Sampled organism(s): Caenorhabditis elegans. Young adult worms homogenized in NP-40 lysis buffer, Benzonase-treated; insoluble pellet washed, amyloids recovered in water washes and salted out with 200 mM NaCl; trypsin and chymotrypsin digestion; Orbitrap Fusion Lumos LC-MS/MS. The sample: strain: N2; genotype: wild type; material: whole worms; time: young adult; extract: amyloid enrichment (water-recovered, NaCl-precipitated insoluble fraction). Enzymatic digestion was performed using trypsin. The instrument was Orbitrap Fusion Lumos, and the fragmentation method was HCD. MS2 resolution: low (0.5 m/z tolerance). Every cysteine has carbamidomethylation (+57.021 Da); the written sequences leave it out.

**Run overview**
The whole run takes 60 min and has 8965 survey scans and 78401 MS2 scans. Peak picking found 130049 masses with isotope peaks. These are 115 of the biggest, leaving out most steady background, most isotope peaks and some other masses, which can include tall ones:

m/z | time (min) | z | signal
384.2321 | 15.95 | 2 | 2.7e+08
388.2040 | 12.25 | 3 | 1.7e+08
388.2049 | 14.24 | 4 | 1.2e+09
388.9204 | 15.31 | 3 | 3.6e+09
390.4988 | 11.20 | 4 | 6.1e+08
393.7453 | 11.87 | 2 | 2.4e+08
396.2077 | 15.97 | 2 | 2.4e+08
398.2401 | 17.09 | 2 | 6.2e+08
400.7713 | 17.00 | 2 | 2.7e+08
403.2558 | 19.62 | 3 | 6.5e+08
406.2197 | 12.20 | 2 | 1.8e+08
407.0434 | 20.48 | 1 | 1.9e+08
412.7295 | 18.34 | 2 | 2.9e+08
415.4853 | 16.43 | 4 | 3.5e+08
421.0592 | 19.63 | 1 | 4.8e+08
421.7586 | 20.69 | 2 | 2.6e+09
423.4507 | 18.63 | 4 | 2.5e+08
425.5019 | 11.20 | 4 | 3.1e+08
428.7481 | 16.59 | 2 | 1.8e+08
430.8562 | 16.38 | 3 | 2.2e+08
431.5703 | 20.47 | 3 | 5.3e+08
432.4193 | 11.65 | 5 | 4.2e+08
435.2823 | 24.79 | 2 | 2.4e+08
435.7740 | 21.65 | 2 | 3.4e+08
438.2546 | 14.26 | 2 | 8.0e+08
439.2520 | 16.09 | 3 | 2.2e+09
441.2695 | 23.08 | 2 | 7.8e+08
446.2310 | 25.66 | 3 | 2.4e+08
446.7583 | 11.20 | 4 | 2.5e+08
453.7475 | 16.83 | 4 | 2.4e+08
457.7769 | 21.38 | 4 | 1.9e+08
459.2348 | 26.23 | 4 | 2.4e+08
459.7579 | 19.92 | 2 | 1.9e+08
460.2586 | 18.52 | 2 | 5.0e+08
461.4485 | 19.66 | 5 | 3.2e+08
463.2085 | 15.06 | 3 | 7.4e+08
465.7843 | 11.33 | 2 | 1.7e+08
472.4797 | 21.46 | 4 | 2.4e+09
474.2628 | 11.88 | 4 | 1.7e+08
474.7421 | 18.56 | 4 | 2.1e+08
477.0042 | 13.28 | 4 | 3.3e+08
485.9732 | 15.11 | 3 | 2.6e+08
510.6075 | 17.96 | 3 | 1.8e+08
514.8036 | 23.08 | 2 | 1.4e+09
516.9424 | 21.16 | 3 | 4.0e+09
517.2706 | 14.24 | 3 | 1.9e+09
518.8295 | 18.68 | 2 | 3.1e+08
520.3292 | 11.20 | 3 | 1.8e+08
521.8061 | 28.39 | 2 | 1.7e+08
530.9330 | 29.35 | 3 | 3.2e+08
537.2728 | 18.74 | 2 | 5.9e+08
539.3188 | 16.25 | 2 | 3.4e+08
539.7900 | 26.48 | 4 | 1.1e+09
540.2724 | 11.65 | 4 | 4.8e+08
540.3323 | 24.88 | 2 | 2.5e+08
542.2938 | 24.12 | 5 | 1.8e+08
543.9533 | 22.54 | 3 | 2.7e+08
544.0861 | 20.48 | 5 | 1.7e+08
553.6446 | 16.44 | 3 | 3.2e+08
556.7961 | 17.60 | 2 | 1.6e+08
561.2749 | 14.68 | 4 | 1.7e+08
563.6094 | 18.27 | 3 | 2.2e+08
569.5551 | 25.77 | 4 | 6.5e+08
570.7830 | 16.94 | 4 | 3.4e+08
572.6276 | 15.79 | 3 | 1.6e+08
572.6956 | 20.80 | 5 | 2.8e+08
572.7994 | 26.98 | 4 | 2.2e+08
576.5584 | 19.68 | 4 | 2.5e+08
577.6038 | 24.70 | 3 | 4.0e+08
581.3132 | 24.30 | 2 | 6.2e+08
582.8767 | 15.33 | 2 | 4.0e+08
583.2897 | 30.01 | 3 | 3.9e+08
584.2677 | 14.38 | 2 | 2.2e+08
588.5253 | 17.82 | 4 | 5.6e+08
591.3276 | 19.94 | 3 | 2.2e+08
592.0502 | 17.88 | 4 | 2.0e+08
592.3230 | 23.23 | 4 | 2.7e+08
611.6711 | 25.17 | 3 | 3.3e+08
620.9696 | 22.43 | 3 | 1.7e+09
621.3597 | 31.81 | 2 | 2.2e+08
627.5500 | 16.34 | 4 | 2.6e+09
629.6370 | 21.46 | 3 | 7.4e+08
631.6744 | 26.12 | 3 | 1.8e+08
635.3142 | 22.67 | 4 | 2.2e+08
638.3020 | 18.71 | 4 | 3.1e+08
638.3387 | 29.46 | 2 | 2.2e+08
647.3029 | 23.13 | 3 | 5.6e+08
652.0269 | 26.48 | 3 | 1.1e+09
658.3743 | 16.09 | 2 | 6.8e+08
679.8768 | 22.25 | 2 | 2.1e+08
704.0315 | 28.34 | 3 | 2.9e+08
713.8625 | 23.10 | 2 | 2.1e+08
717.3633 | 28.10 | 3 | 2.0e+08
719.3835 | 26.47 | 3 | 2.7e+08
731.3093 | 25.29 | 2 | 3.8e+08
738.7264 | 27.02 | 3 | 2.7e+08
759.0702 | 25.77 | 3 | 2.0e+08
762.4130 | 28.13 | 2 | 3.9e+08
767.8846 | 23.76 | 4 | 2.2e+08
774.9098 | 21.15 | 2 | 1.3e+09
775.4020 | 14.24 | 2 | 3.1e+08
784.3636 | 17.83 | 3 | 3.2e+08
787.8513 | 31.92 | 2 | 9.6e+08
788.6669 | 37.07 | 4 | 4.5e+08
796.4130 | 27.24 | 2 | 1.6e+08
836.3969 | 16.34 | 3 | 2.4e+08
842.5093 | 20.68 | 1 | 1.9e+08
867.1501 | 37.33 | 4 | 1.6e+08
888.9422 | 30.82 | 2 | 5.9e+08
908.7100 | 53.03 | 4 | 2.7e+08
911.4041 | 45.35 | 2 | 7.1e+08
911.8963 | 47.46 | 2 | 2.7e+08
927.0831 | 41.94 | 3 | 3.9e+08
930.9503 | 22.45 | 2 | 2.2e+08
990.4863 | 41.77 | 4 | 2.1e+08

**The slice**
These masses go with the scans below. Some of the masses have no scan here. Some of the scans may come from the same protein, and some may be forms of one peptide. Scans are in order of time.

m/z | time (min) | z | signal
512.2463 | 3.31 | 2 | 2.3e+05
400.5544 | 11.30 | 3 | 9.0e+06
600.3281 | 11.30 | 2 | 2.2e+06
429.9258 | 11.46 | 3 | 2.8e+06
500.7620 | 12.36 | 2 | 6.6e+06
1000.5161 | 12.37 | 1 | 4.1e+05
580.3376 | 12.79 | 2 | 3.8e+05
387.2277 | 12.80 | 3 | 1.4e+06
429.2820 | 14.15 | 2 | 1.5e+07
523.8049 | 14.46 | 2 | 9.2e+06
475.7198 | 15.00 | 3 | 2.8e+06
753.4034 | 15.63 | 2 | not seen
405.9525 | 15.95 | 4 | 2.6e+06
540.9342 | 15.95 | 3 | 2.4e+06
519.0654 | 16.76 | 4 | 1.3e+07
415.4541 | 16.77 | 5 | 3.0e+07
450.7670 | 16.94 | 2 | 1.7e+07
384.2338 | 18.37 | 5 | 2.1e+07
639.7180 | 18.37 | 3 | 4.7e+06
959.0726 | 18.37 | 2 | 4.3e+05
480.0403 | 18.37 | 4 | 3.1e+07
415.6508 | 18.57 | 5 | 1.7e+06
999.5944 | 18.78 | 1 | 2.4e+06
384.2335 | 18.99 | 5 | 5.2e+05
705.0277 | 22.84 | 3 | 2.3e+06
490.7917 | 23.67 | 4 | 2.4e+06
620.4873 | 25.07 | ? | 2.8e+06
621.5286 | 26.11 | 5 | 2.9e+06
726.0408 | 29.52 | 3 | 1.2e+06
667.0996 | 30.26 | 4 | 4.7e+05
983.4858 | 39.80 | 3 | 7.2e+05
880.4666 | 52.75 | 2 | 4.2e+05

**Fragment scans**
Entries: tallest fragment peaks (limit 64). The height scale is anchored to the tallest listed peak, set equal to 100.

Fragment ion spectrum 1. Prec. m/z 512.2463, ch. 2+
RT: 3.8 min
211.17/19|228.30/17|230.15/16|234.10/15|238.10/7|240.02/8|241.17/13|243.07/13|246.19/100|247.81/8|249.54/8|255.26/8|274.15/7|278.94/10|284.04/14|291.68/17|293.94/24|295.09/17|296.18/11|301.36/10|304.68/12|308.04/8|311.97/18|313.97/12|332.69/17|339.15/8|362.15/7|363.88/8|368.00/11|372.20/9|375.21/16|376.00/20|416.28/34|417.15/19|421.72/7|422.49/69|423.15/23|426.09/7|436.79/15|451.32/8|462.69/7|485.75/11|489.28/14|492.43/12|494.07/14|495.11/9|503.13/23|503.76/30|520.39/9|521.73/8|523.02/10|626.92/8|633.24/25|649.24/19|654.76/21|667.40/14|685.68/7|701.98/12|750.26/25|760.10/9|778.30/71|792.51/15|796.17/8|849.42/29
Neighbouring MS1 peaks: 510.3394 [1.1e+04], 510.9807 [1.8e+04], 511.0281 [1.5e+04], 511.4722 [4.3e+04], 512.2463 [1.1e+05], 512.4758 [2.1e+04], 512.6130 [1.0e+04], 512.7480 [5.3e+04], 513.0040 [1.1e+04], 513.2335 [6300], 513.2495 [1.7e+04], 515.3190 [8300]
Interpretation: AREYEEAR [confident]
Source protein: Large ribosomal subunit protein eL19 (rpl-19, O02639)
Marked peaks: 246.19 [y2 +AR]; 375.21 [y3 +E]; 667.40 [y5 +YE]; 649.24 [b5]; 778.30 [b6 +E]; 849.42 [b7 +A]; 211.17 [b2-NH3]; 339.15 [b3-H2O]; 416.28 [b7-H2O++]

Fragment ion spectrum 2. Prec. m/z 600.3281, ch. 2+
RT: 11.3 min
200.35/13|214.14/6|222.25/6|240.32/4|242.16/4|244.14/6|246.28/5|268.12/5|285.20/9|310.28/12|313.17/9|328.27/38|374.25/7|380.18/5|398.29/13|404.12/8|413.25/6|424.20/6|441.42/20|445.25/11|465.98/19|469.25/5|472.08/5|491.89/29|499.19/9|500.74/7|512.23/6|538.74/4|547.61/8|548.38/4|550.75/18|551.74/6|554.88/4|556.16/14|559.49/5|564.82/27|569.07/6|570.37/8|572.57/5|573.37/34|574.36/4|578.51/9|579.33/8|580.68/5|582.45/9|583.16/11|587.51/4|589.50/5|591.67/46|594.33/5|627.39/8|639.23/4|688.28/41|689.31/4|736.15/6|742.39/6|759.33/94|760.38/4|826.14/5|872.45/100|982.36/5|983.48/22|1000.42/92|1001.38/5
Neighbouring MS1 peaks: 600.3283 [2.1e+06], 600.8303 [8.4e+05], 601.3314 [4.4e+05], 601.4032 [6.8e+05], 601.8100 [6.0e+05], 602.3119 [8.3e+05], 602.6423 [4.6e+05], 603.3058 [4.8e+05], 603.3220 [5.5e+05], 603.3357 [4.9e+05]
Interpretation: AKQLADQAQAR [confident]
Source protein: Large ribosomal subunit protein eL19 (rpl-19, O02639)
Marked peaks: 246.28 [y2 +AR]; 374.25 [y3 +Q]; 445.25 [y4 +A]; 573.37 [y5 +Q]; 688.28 [y6 +D]; 759.33 [y7 +A]; 872.45 [y8 +L]; 1000.42 [y9 +Q]; 564.82 [y10++ +K]; 200.35 [b2 +AK]; 328.27 [b3 +Q]; 441.42 [b4 +L]; 512.23 [b5 +A]; 627.39 [b6 +D]; 742.39 [y7-NH3]; 983.48 [y9-NH3]; 491.89 [y9-H2O++]; 310.28 [b3-H2O]; 424.20 [b4-NH3]; 413.25 [a4]; 591.67 [precursor-H2O++]; 574.36 [y5 isotope]; 689.31 [y6 isotope]; 760.38 [y7 isotope]; 1001.38 [y9 isotope]

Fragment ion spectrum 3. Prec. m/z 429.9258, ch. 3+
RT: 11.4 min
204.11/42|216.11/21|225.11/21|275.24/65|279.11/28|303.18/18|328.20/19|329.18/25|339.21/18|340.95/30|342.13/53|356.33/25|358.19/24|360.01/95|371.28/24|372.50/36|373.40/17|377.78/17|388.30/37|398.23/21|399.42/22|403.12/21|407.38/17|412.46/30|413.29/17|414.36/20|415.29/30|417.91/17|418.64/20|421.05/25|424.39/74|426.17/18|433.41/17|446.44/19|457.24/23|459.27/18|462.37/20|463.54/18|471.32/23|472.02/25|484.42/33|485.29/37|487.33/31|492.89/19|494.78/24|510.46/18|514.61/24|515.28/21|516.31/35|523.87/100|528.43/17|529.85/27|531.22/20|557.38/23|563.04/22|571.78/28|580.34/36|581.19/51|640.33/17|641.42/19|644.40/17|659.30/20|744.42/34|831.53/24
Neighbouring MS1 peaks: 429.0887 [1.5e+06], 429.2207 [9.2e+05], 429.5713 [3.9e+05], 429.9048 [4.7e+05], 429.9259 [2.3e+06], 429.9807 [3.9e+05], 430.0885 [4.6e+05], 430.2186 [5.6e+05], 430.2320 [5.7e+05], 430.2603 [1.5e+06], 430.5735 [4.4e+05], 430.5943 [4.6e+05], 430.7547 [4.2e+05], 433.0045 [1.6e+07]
Interpretation: KISQSEKVIAGK [confident]
Source protein: Large ribosomal subunit protein eL19 (rpl-19, O02639)
Marked peaks: 204.11 [y2 +GK]; 275.24 [y3 +A]; 388.30 [y4 +I]; 487.33 [y5 +V]; 744.42 [y7 +EK]; 372.50 [y7++]; 831.53 [y8 +S]; 523.87 [y10++ +SQ]; 580.34 [y11++ +I]; 329.18 [b3 +KIS]; 457.24 [b4 +Q]; 225.11 [b2-NH3]

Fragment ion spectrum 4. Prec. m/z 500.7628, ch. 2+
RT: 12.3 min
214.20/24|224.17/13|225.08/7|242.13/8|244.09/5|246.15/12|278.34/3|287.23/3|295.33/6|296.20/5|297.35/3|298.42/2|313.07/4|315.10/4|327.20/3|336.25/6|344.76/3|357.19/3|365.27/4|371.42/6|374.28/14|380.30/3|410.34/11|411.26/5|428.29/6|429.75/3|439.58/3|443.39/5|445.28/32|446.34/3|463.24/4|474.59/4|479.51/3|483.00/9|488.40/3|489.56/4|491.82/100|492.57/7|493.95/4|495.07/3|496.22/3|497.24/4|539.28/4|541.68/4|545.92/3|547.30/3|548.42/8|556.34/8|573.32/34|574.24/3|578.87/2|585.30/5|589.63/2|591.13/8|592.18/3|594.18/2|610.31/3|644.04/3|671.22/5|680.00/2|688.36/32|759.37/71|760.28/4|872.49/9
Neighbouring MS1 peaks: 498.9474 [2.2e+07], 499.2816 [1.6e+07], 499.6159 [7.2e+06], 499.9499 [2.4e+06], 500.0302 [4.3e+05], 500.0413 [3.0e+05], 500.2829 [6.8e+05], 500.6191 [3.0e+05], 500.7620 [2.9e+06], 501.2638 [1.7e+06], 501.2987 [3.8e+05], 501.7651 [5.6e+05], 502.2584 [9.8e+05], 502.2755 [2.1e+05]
Against scan 2, the neutral mass is about 199.13 Da lighter. Shared peaks include scan 2's y2, y3, y4, y5, y6, y7 and y8. Moved by the same mass: that scan's b4 to 242.13 (b2 here).
Interpretation: QLADQAQAR [confident]
Source protein: Large ribosomal subunit protein eL19 (rpl-19, O02639)
Marked peaks: 246.15 [y2 +AR]; 374.28 [y3 +Q]; 445.28 [y4 +A]; 573.32 [y5 +Q]; 688.36 [y6 +D]; 759.37 [y7 +A]; 872.49 [y8 +L]; 242.13 [b2 +QL]; 556.34 [b5 +ADQ]; 357.19 [y3-NH3]; 224.17 [b2-H2O]; 410.34 [b4-H2O]; 539.28 [b5-NH3]; 610.31 [b6-NH3]; 214.20 [a2]; 491.82 [precursor-H2O++]; 446.34 [y4 isotope]; 574.24 [y5 isotope]; 760.28 [y7 isotope]

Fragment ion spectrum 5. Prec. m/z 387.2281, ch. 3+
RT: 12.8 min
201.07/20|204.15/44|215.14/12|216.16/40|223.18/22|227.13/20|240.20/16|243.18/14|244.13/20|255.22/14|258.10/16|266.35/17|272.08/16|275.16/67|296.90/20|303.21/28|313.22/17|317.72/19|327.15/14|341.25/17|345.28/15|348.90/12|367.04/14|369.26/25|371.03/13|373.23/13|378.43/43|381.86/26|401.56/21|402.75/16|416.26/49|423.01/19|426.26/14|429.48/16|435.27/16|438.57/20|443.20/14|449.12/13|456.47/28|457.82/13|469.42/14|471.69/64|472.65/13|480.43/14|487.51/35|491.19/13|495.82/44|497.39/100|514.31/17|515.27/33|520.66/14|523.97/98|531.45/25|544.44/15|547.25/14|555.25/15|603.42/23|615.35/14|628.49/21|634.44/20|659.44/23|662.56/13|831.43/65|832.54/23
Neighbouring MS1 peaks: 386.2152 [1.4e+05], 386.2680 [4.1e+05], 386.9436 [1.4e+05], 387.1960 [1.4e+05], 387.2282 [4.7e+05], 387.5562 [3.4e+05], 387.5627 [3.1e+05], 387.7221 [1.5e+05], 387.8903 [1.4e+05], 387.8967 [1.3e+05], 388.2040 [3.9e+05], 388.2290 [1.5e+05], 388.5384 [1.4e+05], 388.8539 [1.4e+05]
Compared with scan 3, this peptide measures about 128.09 Da lighter. The peaks in common include that scan's y2, y3, y5, y8 and y10++. Shifted by that mass: that scan's b3 to 201.07 (b2 here).
Interpretation: ISQSEKVIAGK [fairly confident]
Source protein: Large ribosomal subunit protein eL19 (rpl-19, O02639)
Marked peaks: 204.15 [y2 +GK]; 275.16 [y3 +A]; 487.51 [y5 +VI]; 244.13 [y5++]; 615.35 [y6 +K]; 831.43 [y8 +SE]; 480.43 [y9++ +Q]; 523.97 [y10++ +S]; 201.07 [b2 +IS]; 443.20 [b8++]; 416.26 [b4 or y8++]; 832.54 [y8 isotope]

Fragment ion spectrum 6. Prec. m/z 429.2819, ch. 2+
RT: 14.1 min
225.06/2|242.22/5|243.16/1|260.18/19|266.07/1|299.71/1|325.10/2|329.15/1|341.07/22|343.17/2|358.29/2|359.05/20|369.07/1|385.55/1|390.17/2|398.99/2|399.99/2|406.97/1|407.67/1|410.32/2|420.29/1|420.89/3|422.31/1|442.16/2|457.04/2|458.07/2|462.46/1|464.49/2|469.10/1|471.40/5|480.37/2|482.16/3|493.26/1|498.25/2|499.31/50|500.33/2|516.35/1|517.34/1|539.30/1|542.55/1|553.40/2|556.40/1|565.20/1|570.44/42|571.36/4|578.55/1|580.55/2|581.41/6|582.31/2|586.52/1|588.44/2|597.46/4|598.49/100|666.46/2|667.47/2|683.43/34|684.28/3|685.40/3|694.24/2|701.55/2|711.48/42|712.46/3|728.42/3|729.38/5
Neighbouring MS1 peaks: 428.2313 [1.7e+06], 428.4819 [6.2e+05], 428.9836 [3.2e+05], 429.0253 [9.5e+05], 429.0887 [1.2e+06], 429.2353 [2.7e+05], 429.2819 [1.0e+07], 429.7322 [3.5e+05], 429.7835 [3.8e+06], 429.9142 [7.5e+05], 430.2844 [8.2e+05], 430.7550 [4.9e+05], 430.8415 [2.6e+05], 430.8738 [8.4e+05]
Interpretation: RLASAVLK [confident]
Source protein: Large ribosomal subunit protein eL19 (rpl-19, O02639)
Marked peaks: 260.18 [y2 +LK]; 359.05 [y3 +V]; 341.07 [b3 +RLA]; 499.31 [b5 +SA]; 598.49 [b6 +V]; 711.48 [b7 +L]; 482.16 [b5-NH3]; 581.41 [b6-NH3]; 471.40 [a5]; 500.33 [b5 isotope]; 582.31 [b6-NH3 isotope]; 712.46 [b7 isotope]

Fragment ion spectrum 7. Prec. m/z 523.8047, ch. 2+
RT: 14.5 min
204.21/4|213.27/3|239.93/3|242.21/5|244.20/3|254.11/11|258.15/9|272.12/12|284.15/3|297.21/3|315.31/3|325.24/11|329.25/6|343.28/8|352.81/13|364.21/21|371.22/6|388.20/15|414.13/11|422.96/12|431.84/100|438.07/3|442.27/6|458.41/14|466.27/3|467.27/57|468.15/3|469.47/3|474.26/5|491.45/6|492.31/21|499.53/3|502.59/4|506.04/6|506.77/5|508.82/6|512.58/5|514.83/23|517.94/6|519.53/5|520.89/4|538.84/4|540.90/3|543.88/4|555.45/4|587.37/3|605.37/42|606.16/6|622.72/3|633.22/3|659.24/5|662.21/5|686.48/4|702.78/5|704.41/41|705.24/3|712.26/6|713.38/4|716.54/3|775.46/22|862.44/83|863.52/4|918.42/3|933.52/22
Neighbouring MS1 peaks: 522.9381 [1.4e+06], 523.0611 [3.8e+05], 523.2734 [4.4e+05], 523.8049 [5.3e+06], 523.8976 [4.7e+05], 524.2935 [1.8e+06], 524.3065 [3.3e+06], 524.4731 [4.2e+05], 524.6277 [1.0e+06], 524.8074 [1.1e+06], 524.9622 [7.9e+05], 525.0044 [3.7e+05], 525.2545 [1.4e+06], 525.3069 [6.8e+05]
Interpretation: LASAVLKCGK [confident]
Source protein: Large ribosomal subunit protein eL19 (rpl-19, O02639)
Marked peaks: 204.21 [y2 +GK]; 364.21 [y3 +C]; 492.31 [y4 +K]; 605.37 [y5 +L]; 704.41 [y6 +V]; 352.81 [y6++]; 775.46 [y7 +A]; 388.20 [y7++]; 862.44 [y8 +S]; 431.84 [y8++]; 933.52 [y9 +A]; 467.27 [y9++]; 272.12 [b3 +LAS]; 343.28 [b4 +A]; 442.27 [b5 +V]; 555.45 [b6 +L]; 474.26 [y4-H2O]; 587.37 [y5-H2O]; 422.96 [y8-H2O++]; 458.41 [y9-H2O++]; 254.11 [b3-H2O]; 325.24 [b4-H2O]; 244.20 [a3]; 514.83 [precursor-H2O++]; 705.24 [y6 isotope]; 863.52 [y8 isotope]

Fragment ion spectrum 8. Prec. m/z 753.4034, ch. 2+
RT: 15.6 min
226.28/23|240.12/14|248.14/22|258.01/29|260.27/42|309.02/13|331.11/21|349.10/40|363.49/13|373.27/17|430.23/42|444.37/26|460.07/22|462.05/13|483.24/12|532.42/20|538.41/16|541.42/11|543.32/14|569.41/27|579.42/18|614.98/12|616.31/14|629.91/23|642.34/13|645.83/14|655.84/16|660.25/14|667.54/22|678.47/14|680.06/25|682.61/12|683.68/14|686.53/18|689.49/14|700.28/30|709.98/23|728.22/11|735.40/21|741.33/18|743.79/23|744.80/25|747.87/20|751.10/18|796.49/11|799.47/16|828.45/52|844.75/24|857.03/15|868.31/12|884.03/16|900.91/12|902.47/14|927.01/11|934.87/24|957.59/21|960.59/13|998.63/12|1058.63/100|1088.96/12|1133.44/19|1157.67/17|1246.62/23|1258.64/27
Interpretation: SCTVTEKQQAILK [confident]
Source protein: Muscle M-line assembly protein unc-89 (unc-89, O01761)
Marked peaks: 260.27 [y2 +LK]; 373.27 [y3 +I]; 444.37 [y4 +A]; 700.28 [y6 +QQ]; 828.45 [y7 +K]; 957.59 [y8 +E]; 1058.63 [y9 +T]; 1157.67 [y10 +V]; 579.42 [y10++]; 1258.64 [y11 +T]; 629.91 [y11++]; 709.98 [y12++ +C]; 248.14 [b2 +SC]; 349.10 [b3 +T]; 678.47 [b6 +VTE]; 1133.44 [b10]; 1246.62 [b11 +I]; 331.11 [b3-H2O]; 430.23 [b4-H2O]; 660.25 [b6-H2O]

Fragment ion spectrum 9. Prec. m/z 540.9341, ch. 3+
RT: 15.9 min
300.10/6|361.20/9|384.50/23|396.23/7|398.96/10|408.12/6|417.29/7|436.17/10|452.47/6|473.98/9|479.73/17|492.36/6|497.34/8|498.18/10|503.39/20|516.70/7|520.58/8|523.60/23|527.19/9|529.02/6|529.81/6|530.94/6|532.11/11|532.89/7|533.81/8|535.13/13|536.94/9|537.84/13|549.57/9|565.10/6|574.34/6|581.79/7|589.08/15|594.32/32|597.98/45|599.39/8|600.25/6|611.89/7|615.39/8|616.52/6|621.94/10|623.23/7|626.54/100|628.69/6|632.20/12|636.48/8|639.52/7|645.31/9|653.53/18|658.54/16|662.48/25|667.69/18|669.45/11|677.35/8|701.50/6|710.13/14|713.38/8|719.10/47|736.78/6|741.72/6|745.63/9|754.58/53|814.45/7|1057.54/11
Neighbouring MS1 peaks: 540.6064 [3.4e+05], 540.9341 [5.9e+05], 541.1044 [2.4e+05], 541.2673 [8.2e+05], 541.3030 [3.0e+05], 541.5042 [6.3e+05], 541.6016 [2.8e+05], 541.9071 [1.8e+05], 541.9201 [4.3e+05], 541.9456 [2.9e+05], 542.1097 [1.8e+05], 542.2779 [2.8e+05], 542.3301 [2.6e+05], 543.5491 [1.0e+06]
Interpretation: IAIEHDQTNTHWR [confident]
Source protein: Muscle M-line assembly protein unc-89 (unc-89, O01761)
Marked peaks: 361.20 [y2 +WR]; 498.18 [y3 +H]; 599.39 [y4 +T]; 713.38 [y5 +N]; 814.45 [y6 +T]; 1057.54 [y8 +DQ]; 597.98 [y9++ +H]; 662.48 [y10++ +E]; 719.10 [y11++ +I]; 479.73 [y11+++]; 754.58 [y12++ +A]; 653.53 [y10-H2O++]; 621.94 [b11-H2O++]; 398.96 [y9+++ or y6-H2O++]; 535.13 [precursor-H2O+++]

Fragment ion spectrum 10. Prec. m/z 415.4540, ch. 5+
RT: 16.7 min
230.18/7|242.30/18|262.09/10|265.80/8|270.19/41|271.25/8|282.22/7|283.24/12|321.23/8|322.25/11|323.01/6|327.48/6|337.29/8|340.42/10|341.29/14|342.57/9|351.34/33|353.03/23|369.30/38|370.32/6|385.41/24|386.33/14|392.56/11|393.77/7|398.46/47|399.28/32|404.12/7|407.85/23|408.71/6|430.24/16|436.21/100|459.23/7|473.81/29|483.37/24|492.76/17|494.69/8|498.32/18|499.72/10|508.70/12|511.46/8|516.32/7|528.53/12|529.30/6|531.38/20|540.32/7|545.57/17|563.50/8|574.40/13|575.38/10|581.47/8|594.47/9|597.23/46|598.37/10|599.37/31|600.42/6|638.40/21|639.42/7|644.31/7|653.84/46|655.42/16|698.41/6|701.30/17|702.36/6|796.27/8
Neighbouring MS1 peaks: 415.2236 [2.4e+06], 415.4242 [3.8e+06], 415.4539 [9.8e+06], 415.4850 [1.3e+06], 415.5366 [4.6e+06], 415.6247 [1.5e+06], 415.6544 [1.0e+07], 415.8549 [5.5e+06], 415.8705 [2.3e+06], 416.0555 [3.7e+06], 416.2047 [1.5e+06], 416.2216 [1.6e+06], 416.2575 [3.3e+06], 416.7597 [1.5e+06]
Interpretation: RLVNDGLIIRKPVTVHSR [confident]
Source protein: Large ribosomal subunit protein eL19 (rpl-19, O02639)
Marked peaks: 262.09 [y2 +SR]; 399.28 [y3 +H]; 498.32 [y4 +V]; 599.37 [y5 +T]; 698.41 [y6 +V]; 540.32 [y9++ +RKP]; 597.23 [y10++ +I]; 653.84 [y11++ +I]; 436.21 [y11+++]; 270.19 [b2 +RL]; 369.30 [b3 +V]; 483.37 [b4 +N]; 655.42 [b6 +DG]; 351.34 [b3-H2O]; 638.40 [b6-NH3]; 341.29 [a3]; 242.30 [b4++ or a2]; 398.46 [y10+++ or y7++]; 531.38 [y9-H2O++ or y14+++]; 370.32 [b3 isotope]; 600.42 [y5 isotope]; 639.42 [b6-NH3 isotope]

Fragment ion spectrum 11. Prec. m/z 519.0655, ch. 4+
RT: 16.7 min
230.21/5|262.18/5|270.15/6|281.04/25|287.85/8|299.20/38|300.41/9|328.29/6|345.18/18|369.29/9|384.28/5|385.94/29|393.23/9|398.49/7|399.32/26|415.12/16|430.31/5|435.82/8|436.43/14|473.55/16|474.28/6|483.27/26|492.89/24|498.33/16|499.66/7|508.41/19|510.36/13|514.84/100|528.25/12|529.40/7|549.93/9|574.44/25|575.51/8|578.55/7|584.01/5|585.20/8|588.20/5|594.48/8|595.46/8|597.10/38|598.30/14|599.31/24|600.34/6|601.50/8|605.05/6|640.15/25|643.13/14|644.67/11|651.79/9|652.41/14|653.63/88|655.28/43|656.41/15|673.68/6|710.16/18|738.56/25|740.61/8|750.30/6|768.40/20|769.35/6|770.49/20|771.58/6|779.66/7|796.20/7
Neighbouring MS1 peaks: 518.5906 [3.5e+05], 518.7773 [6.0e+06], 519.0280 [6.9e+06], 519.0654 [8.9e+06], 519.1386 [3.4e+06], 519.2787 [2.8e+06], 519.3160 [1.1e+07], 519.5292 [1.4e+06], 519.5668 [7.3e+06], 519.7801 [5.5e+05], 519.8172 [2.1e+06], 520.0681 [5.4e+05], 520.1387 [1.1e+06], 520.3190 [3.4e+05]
Same neutral mass as scan 10, at another charge and at about the same time. Recurring here: scan 10's b3, b4, b6, y2, y3, y5, y10++ and y11++.
Interpretation: RLVNDGLIIRKPVTVHSR [confident]
Source protein: Large ribosomal subunit protein eL19 (rpl-19, O02639)
Marked peaks: 262.18 [y2 +SR]; 399.32 [y3 +H]; 599.31 [y5 +TV]; 597.10 [y10++]; 653.63 [y11++ +I]; 710.16 [y12++ +L]; 738.56 [y13++ +G]; 796.20 [y14++ +D]; 270.15 [b2 +RL]; 369.29 [b3 +V]; 483.27 [b4 +N]; 655.28 [b6 +DG]; 328.29 [b6++]; 768.40 [b7 +L]; 640.15 [b11++]; 514.84 [precursor-H2O++++]; 600.34 [y5 isotope]; 656.41 [b6 isotope]; 769.35 [b7 isotope]

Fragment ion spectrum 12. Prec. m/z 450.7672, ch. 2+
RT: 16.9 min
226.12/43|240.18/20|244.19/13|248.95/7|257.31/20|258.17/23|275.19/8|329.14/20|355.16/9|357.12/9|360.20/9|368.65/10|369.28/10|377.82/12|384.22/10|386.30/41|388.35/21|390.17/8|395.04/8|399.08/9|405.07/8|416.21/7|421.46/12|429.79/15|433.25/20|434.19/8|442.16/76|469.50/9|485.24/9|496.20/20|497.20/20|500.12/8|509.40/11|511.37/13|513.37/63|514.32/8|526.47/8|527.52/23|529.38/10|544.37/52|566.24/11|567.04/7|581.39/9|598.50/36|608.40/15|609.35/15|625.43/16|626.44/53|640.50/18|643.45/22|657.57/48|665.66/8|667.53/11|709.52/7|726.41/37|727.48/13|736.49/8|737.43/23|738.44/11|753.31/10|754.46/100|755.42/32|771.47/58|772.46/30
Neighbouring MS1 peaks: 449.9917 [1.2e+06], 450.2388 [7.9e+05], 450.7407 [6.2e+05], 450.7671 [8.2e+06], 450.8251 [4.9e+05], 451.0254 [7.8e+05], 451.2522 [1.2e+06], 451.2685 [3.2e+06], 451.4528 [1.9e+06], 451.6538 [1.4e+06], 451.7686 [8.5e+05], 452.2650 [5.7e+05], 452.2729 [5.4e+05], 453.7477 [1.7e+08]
Interpretation: (+42.01)-SNLRLQK [confident]
Source protein: Large ribosomal subunit protein eL19 (rpl-19, O02639)
Marked peaks: 275.19 [y2 +QK]; 388.35 [y3 +L]; 544.37 [y4 +R]; 657.57 [y5 +L]; 771.47 [y6 +N]; 386.30 [y6++]; 244.19 [b2 +(+42.01)-SN]; 357.12 [b3 +L]; 513.37 [b4 +R]; 626.44 [b5 +L]; 754.46 [b6 +Q]; 258.17 [y2-NH3]; 640.50 [y5-NH3]; 226.12 [b2-H2O]; 608.40 [b5-H2O]; 736.49 [b6-H2O]; 737.43 [b6-NH3]; 257.31 [y2-H2O or b4++]; 442.16 [precursor-H2O++]; 514.32 [b4 isotope]; 738.44 [b6-NH3 isotope]; 755.42 [b6 isotope]; 772.46 [y6 isotope]

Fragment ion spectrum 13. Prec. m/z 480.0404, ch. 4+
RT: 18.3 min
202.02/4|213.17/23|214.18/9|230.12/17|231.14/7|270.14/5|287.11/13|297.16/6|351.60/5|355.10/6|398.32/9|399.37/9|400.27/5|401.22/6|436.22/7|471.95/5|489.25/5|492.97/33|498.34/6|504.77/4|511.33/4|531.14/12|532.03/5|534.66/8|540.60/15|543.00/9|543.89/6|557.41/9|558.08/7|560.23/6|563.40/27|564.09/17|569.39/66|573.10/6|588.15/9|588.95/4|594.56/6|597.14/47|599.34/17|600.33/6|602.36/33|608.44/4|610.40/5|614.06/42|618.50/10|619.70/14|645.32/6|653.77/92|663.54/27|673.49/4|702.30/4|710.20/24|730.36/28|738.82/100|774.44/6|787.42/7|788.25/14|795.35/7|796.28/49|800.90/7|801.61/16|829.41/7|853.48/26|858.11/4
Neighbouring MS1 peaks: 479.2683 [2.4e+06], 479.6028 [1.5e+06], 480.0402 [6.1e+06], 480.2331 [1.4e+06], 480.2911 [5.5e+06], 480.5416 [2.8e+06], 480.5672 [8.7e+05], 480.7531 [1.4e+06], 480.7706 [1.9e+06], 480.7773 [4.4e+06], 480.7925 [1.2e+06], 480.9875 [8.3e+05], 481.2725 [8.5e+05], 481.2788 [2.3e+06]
Compared with scan 11, the neutral mass is about 156.10 Da lighter. The peaks in common include that scan's y5, y10++, y11++, y12++, y13++ and y14++. Shifted by that mass: that scan's b3 to 213.17 (b2 here).
Interpretation: LVNDGLIIRKPVTVHSR [confident]
Source protein: Large ribosomal subunit protein eL19 (rpl-19, O02639)
Marked peaks: 498.34 [y4]; 599.34 [y5 +T]; 795.35 [y7 +PV]; 540.60 [y9++ +RK]; 597.14 [y10++ +I]; 653.77 [y11++ +I]; 710.20 [y12++ +L]; 738.82 [y13++ +G]; 492.97 [y13+++]; 796.28 [y14++ +D]; 853.48 [y15++ +N]; 569.39 [y15+++]; 602.36 [y16+++ +V]; 213.17 [b2 +LV]; 610.40 [b11++]; 398.32 [y7++ or y10+++]; 600.33 [y5 isotope]

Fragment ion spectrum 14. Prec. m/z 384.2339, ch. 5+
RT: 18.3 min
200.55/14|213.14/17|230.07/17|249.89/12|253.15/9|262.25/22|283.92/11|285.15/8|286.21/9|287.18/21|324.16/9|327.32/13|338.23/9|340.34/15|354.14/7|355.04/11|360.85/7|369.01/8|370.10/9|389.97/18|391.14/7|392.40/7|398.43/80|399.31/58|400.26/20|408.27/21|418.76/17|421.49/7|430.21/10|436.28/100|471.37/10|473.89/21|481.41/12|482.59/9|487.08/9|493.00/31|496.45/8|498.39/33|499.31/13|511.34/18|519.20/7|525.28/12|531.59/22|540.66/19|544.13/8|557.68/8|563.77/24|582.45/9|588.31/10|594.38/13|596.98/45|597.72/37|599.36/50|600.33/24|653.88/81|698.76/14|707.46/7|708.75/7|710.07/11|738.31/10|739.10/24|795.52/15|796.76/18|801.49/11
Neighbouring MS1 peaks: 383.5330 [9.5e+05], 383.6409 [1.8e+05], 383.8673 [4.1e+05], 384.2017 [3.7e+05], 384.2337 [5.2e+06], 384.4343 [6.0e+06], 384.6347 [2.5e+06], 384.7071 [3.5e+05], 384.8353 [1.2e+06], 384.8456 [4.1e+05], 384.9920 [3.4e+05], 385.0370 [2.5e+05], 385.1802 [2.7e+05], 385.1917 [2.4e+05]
The same neutral mass as scan 13, at another charge and at about the same time. The peaks in common include that scan's y4, y5, y7, y9++, y10++, y11++, y12++ and y13+++.
Interpretation: LVNDGLIIRKPVTVHSR [confident]
Source protein: Large ribosomal subunit protein eL19 (rpl-19, O02639)
Marked peaks: 262.25 [y2 +SR]; 399.31 [y3 +H]; 498.39 [y4 +V]; 249.89 [y4++]; 599.36 [y5 +T]; 795.52 [y7 +PV]; 540.66 [y9++ +RK]; 360.85 [y9+++]; 596.98 [y10++ +I]; 653.88 [y11++ +I]; 436.28 [y11+++]; 710.07 [y12++ +L]; 493.00 [y13+++ +G]; 213.14 [b2 +LV]; 327.32 [b3 +N]; 594.38 [b6-H2O]; 707.46 [b7-H2O]; 471.37 [a5]; 398.43 [y10+++ or y7++]; 400.26 [y3 isotope]; 600.33 [y5 isotope]

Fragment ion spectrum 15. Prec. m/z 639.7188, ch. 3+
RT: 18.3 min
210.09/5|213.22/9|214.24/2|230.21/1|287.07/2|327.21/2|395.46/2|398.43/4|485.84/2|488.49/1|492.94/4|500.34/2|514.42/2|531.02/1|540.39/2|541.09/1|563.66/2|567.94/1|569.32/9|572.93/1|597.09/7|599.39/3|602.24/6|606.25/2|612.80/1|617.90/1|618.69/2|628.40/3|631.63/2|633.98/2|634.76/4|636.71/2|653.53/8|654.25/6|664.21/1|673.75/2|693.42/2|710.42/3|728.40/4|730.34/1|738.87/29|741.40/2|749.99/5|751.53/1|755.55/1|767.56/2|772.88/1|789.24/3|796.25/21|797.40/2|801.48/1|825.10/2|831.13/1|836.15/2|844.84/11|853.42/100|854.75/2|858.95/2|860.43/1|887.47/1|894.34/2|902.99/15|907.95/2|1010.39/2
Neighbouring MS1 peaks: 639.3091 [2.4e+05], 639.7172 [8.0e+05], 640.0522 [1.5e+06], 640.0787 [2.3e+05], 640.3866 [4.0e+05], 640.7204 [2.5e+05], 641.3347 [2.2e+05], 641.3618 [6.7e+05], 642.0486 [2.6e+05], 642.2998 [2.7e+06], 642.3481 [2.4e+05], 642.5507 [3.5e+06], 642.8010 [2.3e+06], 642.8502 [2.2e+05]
The same neutral mass as scan 14, in a different charge state and at about the same time. Shared peaks include scan 14's b2, y5, y10++ and y11++.
Interpretation: LVNDGLIIRKPVTVHSR [confident]
Source protein: Large ribosomal subunit protein eL19 (rpl-19, O02639)
Marked peaks: 599.39 [y5]; 597.09 [y10++]; 653.53 [y11++ +I]; 738.87 [y13++ +GL]; 796.25 [y14++ +D]; 853.42 [y15++ +N]; 569.32 [y15+++]; 902.99 [y16++ +V]; 213.22 [b2 +LV]; 844.84 [y15-NH3++]; 633.98 [precursor-H2O+++]

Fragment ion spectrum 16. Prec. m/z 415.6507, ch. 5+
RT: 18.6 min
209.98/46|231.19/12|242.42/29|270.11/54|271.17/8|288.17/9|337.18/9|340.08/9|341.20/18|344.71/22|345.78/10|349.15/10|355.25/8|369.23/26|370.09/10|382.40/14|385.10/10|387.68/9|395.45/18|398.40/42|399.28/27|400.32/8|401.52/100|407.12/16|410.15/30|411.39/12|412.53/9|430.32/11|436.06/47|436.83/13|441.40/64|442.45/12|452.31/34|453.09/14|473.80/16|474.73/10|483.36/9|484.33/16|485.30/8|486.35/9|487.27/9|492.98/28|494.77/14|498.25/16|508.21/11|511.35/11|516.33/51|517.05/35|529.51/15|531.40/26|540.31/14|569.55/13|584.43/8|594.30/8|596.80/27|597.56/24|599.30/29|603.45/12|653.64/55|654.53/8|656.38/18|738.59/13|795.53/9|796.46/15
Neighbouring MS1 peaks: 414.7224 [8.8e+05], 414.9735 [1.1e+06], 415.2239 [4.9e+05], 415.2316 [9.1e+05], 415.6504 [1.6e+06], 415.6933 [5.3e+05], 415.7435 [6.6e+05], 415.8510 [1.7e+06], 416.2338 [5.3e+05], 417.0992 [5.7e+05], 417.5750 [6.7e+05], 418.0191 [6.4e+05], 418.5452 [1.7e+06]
Relative to scan 10, this peptide measures about 0.98 Da heavier. Shared peaks include scan 10's b2, b3, y4, y9++, y10++, y11++ and y11+++.
Interpretation: RLVN(+0.98)DGLIIRKPVTVHSR [leaning] or R(+0.98)LVNDGLIIRKPVTVHSR [doubtful]
Source protein: Large ribosomal subunit protein eL19 (rpl-19, O02639)
Marked peaks for the first candidate: 498.25 [y4]; 540.31 [y9++]; 596.80 [y10++ +I]; 653.64 [y11++ +I]; 436.06 [y11+++]; 270.11 [b2 +RL]; 369.23 [b3 +V]; 484.33 [b4 +N(+0.98)]; 656.38 [b6 +DG]; 341.20 [a3]; 398.40 [y10+++ or y7++]; 599.30 [y5 or b5]; 738.59 [y13++ or b13++]

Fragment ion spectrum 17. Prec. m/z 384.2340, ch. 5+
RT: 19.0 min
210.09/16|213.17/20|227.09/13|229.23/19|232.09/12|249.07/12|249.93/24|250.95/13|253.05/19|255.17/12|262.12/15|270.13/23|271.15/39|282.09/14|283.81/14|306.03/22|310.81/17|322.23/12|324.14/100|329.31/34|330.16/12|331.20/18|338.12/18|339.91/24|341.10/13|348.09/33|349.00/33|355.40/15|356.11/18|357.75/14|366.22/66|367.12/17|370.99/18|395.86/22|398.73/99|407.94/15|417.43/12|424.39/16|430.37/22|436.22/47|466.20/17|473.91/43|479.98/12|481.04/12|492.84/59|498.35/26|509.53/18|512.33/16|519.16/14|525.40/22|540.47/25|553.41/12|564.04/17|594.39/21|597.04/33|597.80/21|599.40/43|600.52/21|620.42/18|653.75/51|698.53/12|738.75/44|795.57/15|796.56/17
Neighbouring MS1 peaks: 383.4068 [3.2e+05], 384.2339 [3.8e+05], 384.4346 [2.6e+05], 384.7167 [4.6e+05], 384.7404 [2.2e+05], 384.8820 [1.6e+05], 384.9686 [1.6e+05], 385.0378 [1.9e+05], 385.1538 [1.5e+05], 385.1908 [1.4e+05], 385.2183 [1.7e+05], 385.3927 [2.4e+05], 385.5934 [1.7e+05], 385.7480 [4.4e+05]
Same precursor as scan 14. Shared peaks include that scan's y4, y5, y7, y9++, y10++, y11++, y11+++ and y13+++.
Interpretation: LVNDGLIIRKPVTVHSR [confident]
Source protein: Large ribosomal subunit protein eL19 (rpl-19, O02639)
Marked peaks: 262.12 [y2 +SR]; 498.35 [y4 +VH]; 599.40 [y5 +T]; 698.53 [y6 +V]; 795.57 [y7 +P]; 540.47 [y9++ +RK]; 597.04 [y10++ +I]; 653.75 [y11++ +I]; 436.22 [y11+++]; 473.91 [y12+++ +L]; 738.75 [y13++ +G]; 492.84 [y13+++]; 213.17 [b2 +LV]; 594.39 [b6-H2O]; 600.52 [y5 isotope]

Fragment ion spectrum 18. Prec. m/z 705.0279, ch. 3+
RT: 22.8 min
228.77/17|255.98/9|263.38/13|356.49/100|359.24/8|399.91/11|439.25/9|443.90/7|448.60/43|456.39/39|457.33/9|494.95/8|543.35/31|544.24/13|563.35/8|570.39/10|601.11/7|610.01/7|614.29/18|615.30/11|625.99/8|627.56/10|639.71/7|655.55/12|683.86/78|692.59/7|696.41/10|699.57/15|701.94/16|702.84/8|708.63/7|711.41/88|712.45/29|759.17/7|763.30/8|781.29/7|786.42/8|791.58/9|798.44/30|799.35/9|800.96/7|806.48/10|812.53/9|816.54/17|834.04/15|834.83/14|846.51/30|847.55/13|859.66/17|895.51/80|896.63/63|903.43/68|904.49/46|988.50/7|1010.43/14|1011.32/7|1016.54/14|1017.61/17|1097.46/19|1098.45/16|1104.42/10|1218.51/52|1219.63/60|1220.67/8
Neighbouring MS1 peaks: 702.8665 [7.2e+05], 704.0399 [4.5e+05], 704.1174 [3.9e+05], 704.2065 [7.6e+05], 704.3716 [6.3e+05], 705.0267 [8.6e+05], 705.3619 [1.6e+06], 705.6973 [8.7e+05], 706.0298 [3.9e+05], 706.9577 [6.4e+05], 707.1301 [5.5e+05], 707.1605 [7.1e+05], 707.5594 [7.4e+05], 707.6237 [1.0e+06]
Interpretation: VRAENIYGISDPSPASPPSR [confident]
Source protein: Muscle M-line assembly protein unc-89 (unc-89, O01761)
Marked peaks: 359.24 [y3 +PSR]; 543.35 [y5 +SP]; 614.29 [y6 +A]; 711.41 [y7 +P]; 356.49 [y7++]; 798.44 [y8 +S]; 399.91 [y8++]; 895.51 [y9 +P]; 448.60 [y9++]; 1010.43 [y10 +D]; 1097.46 [y11 +S]; 570.39 [b5]; 846.51 [b7 +IY]; 903.43 [b8 +G]; 1016.54 [b9 +I]; 1218.51 [b11 +SD]; 610.01 [b11++]; 701.94 [b13++ +PS]; 781.29 [y8-NH3]; 988.50 [a9]; 228.77 [b4++ or y4++]; 439.25 [b4-NH3 or y4-NH3]; 456.39 [y4 or b4]; 544.24 [y5 isotope]; 712.45 [y7 isotope]; 799.35 [y8 isotope]; 847.55 [b7 isotope]; 904.49 [b8 isotope]; 1011.32 [y10 isotope]; 1098.45 [y11 isotope]

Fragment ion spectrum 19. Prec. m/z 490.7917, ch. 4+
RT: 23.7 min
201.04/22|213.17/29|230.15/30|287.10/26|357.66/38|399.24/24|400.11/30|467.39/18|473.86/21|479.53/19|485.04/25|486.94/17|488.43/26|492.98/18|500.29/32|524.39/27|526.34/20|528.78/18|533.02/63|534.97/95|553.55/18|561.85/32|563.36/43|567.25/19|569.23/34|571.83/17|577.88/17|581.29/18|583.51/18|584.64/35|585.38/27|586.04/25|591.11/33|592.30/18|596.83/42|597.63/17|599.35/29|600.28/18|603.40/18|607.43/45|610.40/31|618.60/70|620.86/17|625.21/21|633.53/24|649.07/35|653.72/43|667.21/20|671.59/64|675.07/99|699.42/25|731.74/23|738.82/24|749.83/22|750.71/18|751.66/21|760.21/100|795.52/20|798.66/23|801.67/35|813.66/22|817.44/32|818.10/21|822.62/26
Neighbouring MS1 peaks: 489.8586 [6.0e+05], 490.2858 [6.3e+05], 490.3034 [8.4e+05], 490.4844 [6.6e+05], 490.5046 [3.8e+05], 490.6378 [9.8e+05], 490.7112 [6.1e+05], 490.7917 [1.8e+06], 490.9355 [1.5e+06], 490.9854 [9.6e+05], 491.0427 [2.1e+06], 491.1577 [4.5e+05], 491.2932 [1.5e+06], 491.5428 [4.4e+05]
Interpretation: no peptide assigned

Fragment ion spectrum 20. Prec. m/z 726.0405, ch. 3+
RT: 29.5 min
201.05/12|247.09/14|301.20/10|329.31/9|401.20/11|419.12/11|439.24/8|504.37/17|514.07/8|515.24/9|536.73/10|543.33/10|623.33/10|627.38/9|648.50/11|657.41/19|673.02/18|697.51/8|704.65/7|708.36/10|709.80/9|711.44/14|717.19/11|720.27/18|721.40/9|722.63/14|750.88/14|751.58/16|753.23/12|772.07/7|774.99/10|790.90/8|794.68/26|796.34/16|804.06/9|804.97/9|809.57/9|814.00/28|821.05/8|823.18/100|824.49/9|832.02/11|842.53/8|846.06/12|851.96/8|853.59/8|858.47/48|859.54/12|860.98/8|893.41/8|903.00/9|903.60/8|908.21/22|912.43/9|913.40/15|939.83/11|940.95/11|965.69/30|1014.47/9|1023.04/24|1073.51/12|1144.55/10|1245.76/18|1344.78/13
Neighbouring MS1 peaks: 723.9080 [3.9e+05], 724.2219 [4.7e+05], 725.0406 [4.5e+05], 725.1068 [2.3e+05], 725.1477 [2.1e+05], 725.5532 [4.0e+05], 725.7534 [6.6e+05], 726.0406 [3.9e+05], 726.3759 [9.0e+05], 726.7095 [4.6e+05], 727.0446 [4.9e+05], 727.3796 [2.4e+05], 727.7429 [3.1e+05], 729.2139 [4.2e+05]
Interpretation: MDDGLGSGVVTASQPPRFTLK [confident]
Source protein: Muscle M-line assembly protein unc-89 (unc-89, O01761)
Marked peaks: 858.47 [y7]; 1073.51 [y9 +SQ]; 1144.55 [y10 +A]; 1245.76 [y11 +T]; 623.33 [y11++]; 1344.78 [y12 +V]; 673.02 [y12++]; 722.63 [y13++ +V]; 750.88 [y14++ +G]; 794.68 [y15++ +S]; 823.18 [y16++ +G]; 908.21 [y18++ +GL]; 965.69 [y19++ +D]; 1023.04 [y20++ +D]; 247.09 [b2 +MD]; 419.12 [b4 +DG]; 708.36 [b15++]; 401.20 [b4-H2O]; 514.07 [b5-H2O]; 913.40 [b10-H2O]; 720.27 [precursor-H2O+++]; 859.54 [y7 isotope]

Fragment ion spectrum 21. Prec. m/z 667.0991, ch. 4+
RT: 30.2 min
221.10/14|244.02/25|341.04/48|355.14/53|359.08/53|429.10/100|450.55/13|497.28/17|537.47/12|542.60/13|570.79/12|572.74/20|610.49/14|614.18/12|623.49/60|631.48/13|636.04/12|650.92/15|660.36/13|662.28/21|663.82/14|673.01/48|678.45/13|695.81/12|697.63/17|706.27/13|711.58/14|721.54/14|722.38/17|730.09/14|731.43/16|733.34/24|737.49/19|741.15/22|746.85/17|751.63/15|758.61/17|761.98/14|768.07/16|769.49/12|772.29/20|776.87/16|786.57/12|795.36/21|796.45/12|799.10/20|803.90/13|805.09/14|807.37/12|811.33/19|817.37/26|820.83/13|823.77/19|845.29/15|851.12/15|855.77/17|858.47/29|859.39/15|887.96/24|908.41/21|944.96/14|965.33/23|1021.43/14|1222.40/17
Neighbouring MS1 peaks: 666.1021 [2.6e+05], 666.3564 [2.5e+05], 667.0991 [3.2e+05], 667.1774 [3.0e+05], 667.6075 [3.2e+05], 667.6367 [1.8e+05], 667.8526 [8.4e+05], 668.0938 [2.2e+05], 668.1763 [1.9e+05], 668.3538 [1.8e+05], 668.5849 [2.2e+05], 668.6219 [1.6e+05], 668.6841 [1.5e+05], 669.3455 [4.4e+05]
Relative to scan 20, the neutral mass is about 489.27 Da heavier. Recurring here: scan 20's y7, y11++, y12++ and y13++. Shifted by that mass: that scan's b4 to 908.41 (b8 here).
Interpretation: SFVRMDDGLGSGVVTASQPPRFTLK [confident]
Source protein: Muscle M-line assembly protein unc-89 (unc-89, O01761)
Marked peaks: 858.47 [y7]; 537.47 [y9++ +SQ]; 623.49 [y11++ +TA]; 673.01 [y12++ +V]; 722.38 [y13++ +V]; 811.33 [y23+++]; 908.41 [b8]; 1021.43 [b9 +L]; 1222.40 [b12 +GSG]; 859.39 [y7 isotope]

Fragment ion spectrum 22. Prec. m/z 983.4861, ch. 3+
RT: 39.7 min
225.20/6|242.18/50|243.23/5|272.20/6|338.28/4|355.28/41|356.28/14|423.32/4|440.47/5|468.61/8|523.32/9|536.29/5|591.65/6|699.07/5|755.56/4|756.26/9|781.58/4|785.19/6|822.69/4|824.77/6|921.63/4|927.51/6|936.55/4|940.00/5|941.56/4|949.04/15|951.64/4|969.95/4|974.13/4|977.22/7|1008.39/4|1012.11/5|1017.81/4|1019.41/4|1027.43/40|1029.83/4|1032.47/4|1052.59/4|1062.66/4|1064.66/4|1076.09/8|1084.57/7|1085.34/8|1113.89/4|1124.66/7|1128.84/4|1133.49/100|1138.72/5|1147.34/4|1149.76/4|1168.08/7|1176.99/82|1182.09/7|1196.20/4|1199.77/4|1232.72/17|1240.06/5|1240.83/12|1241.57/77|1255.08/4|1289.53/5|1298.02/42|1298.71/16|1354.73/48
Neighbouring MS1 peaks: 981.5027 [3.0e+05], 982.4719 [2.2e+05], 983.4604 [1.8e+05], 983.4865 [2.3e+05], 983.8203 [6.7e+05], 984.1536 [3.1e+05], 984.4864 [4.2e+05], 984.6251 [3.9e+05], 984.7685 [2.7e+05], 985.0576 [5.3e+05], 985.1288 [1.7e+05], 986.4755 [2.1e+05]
Interpretation: LQLIESPDGVCELVVDSATRQDAGGYR [fairly confident]
Source protein: Muscle M-line assembly protein unc-89 (unc-89, O01761)
Marked peaks: 523.32 [y5]; 949.04 [y17++]; 1027.43 [y19++ +GV]; 1084.57 [y20++ +D]; 1133.49 [y21++ +P]; 1176.99 [y22++ +S]; 1298.02 [y24++ +IE]; 242.18 [b2 +LQ]; 355.28 [b3 +L]; 468.61 [b4 +I]; 781.58 [b7 +ESP]; 1052.59 [b10 +DGV]; 225.20 [b2-NH3]; 936.55 [b9-NH3]; 356.28 [b3 isotope]

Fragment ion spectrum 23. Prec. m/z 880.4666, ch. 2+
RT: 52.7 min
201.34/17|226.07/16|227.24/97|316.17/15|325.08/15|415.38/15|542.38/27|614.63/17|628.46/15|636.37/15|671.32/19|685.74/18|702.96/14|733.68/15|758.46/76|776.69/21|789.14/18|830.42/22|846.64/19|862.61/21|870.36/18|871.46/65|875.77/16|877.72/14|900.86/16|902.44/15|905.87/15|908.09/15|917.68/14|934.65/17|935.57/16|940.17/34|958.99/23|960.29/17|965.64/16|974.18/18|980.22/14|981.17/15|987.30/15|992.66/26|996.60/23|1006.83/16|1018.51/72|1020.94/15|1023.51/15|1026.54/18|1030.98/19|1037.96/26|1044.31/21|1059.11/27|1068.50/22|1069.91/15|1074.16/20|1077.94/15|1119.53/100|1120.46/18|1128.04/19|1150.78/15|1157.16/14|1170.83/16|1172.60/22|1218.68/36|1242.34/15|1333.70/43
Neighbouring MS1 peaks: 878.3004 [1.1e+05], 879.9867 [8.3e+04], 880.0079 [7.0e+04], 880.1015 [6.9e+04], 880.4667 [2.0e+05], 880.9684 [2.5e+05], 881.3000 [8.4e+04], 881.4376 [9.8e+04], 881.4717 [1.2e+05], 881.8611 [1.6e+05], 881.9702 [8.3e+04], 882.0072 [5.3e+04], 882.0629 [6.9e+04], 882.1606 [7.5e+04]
Interpretation: LILSDVTFLSEGYFR [confident]
Source protein: Muscle M-line assembly protein unc-89 (unc-89, O01761)
Marked peaks: 671.32 [y5]; 758.46 [y6 +S]; 1018.51 [y8 +FL]; 1119.53 [y9 +T]; 1218.68 [y10 +V]; 1333.70 [y11 +D]; 227.24 [b2 +LI]; 542.38 [b5 or y4]; 1120.46 [y9 isotope]

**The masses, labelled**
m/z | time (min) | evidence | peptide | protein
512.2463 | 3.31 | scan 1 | AREYEEAR | rpl-19
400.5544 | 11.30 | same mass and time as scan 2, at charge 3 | AKQLADQAQAR | rpl-19
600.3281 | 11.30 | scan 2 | AKQLADQAQAR | rpl-19
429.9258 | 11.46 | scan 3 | KISQSEKVIAGK | rpl-19
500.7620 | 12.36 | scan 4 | QLADQAQAR | rpl-19
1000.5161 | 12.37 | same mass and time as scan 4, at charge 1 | QLADQAQAR | rpl-19
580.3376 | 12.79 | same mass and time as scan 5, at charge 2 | ISQSEKVIAGK | rpl-19
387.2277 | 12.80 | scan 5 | ISQSEKVIAGK | rpl-19
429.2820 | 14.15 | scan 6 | RLASAVLK | rpl-19
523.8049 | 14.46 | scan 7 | LASAVLKCGK | rpl-19
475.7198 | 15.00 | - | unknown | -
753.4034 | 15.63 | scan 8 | SCTVTEKQQAILK | unc-89
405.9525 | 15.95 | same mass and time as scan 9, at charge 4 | IAIEHDQTNTHWR | unc-89
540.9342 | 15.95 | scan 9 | IAIEHDQTNTHWR | unc-89
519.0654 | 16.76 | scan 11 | RLVNDGLIIRKPVTVHSR | rpl-19
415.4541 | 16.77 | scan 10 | RLVNDGLIIRKPVTVHSR | rpl-19
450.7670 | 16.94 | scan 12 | (+42.01)-SNLRLQK | rpl-19
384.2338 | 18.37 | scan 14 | LVNDGLIIRKPVTVHSR | rpl-19
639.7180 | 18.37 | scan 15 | LVNDGLIIRKPVTVHSR | rpl-19
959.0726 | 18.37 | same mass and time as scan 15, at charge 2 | LVNDGLIIRKPVTVHSR | rpl-19
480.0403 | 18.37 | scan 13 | LVNDGLIIRKPVTVHSR | rpl-19
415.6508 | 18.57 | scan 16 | RLVN(+0.98)DGLIIRKPVTVHSR (site uncertain) | rpl-19
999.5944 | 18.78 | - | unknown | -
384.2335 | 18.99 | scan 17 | LVNDGLIIRKPVTVHSR | rpl-19
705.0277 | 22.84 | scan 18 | VRAENIYGISDPSPASPPSR | unc-89
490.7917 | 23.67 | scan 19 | unknown | -
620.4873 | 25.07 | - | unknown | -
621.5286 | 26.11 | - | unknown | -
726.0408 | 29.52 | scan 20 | MDDGLGSGVVTASQPPRFTLK | unc-89
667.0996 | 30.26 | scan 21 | SFVRMDDGLGSGVVTASQPPRFTLK | unc-89
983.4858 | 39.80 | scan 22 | LQLIESPDGVCELVVDSATRQDAGGYR | unc-89
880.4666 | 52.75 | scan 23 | LILSDVTFLSEGYFR | unc-89

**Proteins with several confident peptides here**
- Scans 1, 2, 3, 4, 5, 6, 7, 10, 11, 12, 13, 14, 15, 16 and 17: 10 peptides of Large ribosomal subunit protein eL19 (rpl-19, O02639). These scans cover residues 2-19, 43-60, 63-70, 152-162 and 187-198 of its 198 residues.
- Scans 8, 9, 18, 20, 21, 22 and 23: 7 peptides of Muscle M-line assembly protein unc-89 (unc-89, O01761). These scans cover residues 3139-3151, 3825-3837, 5682-5706, 5861-5887, 5983-5997 and 6350-6369 of its 8081 residues.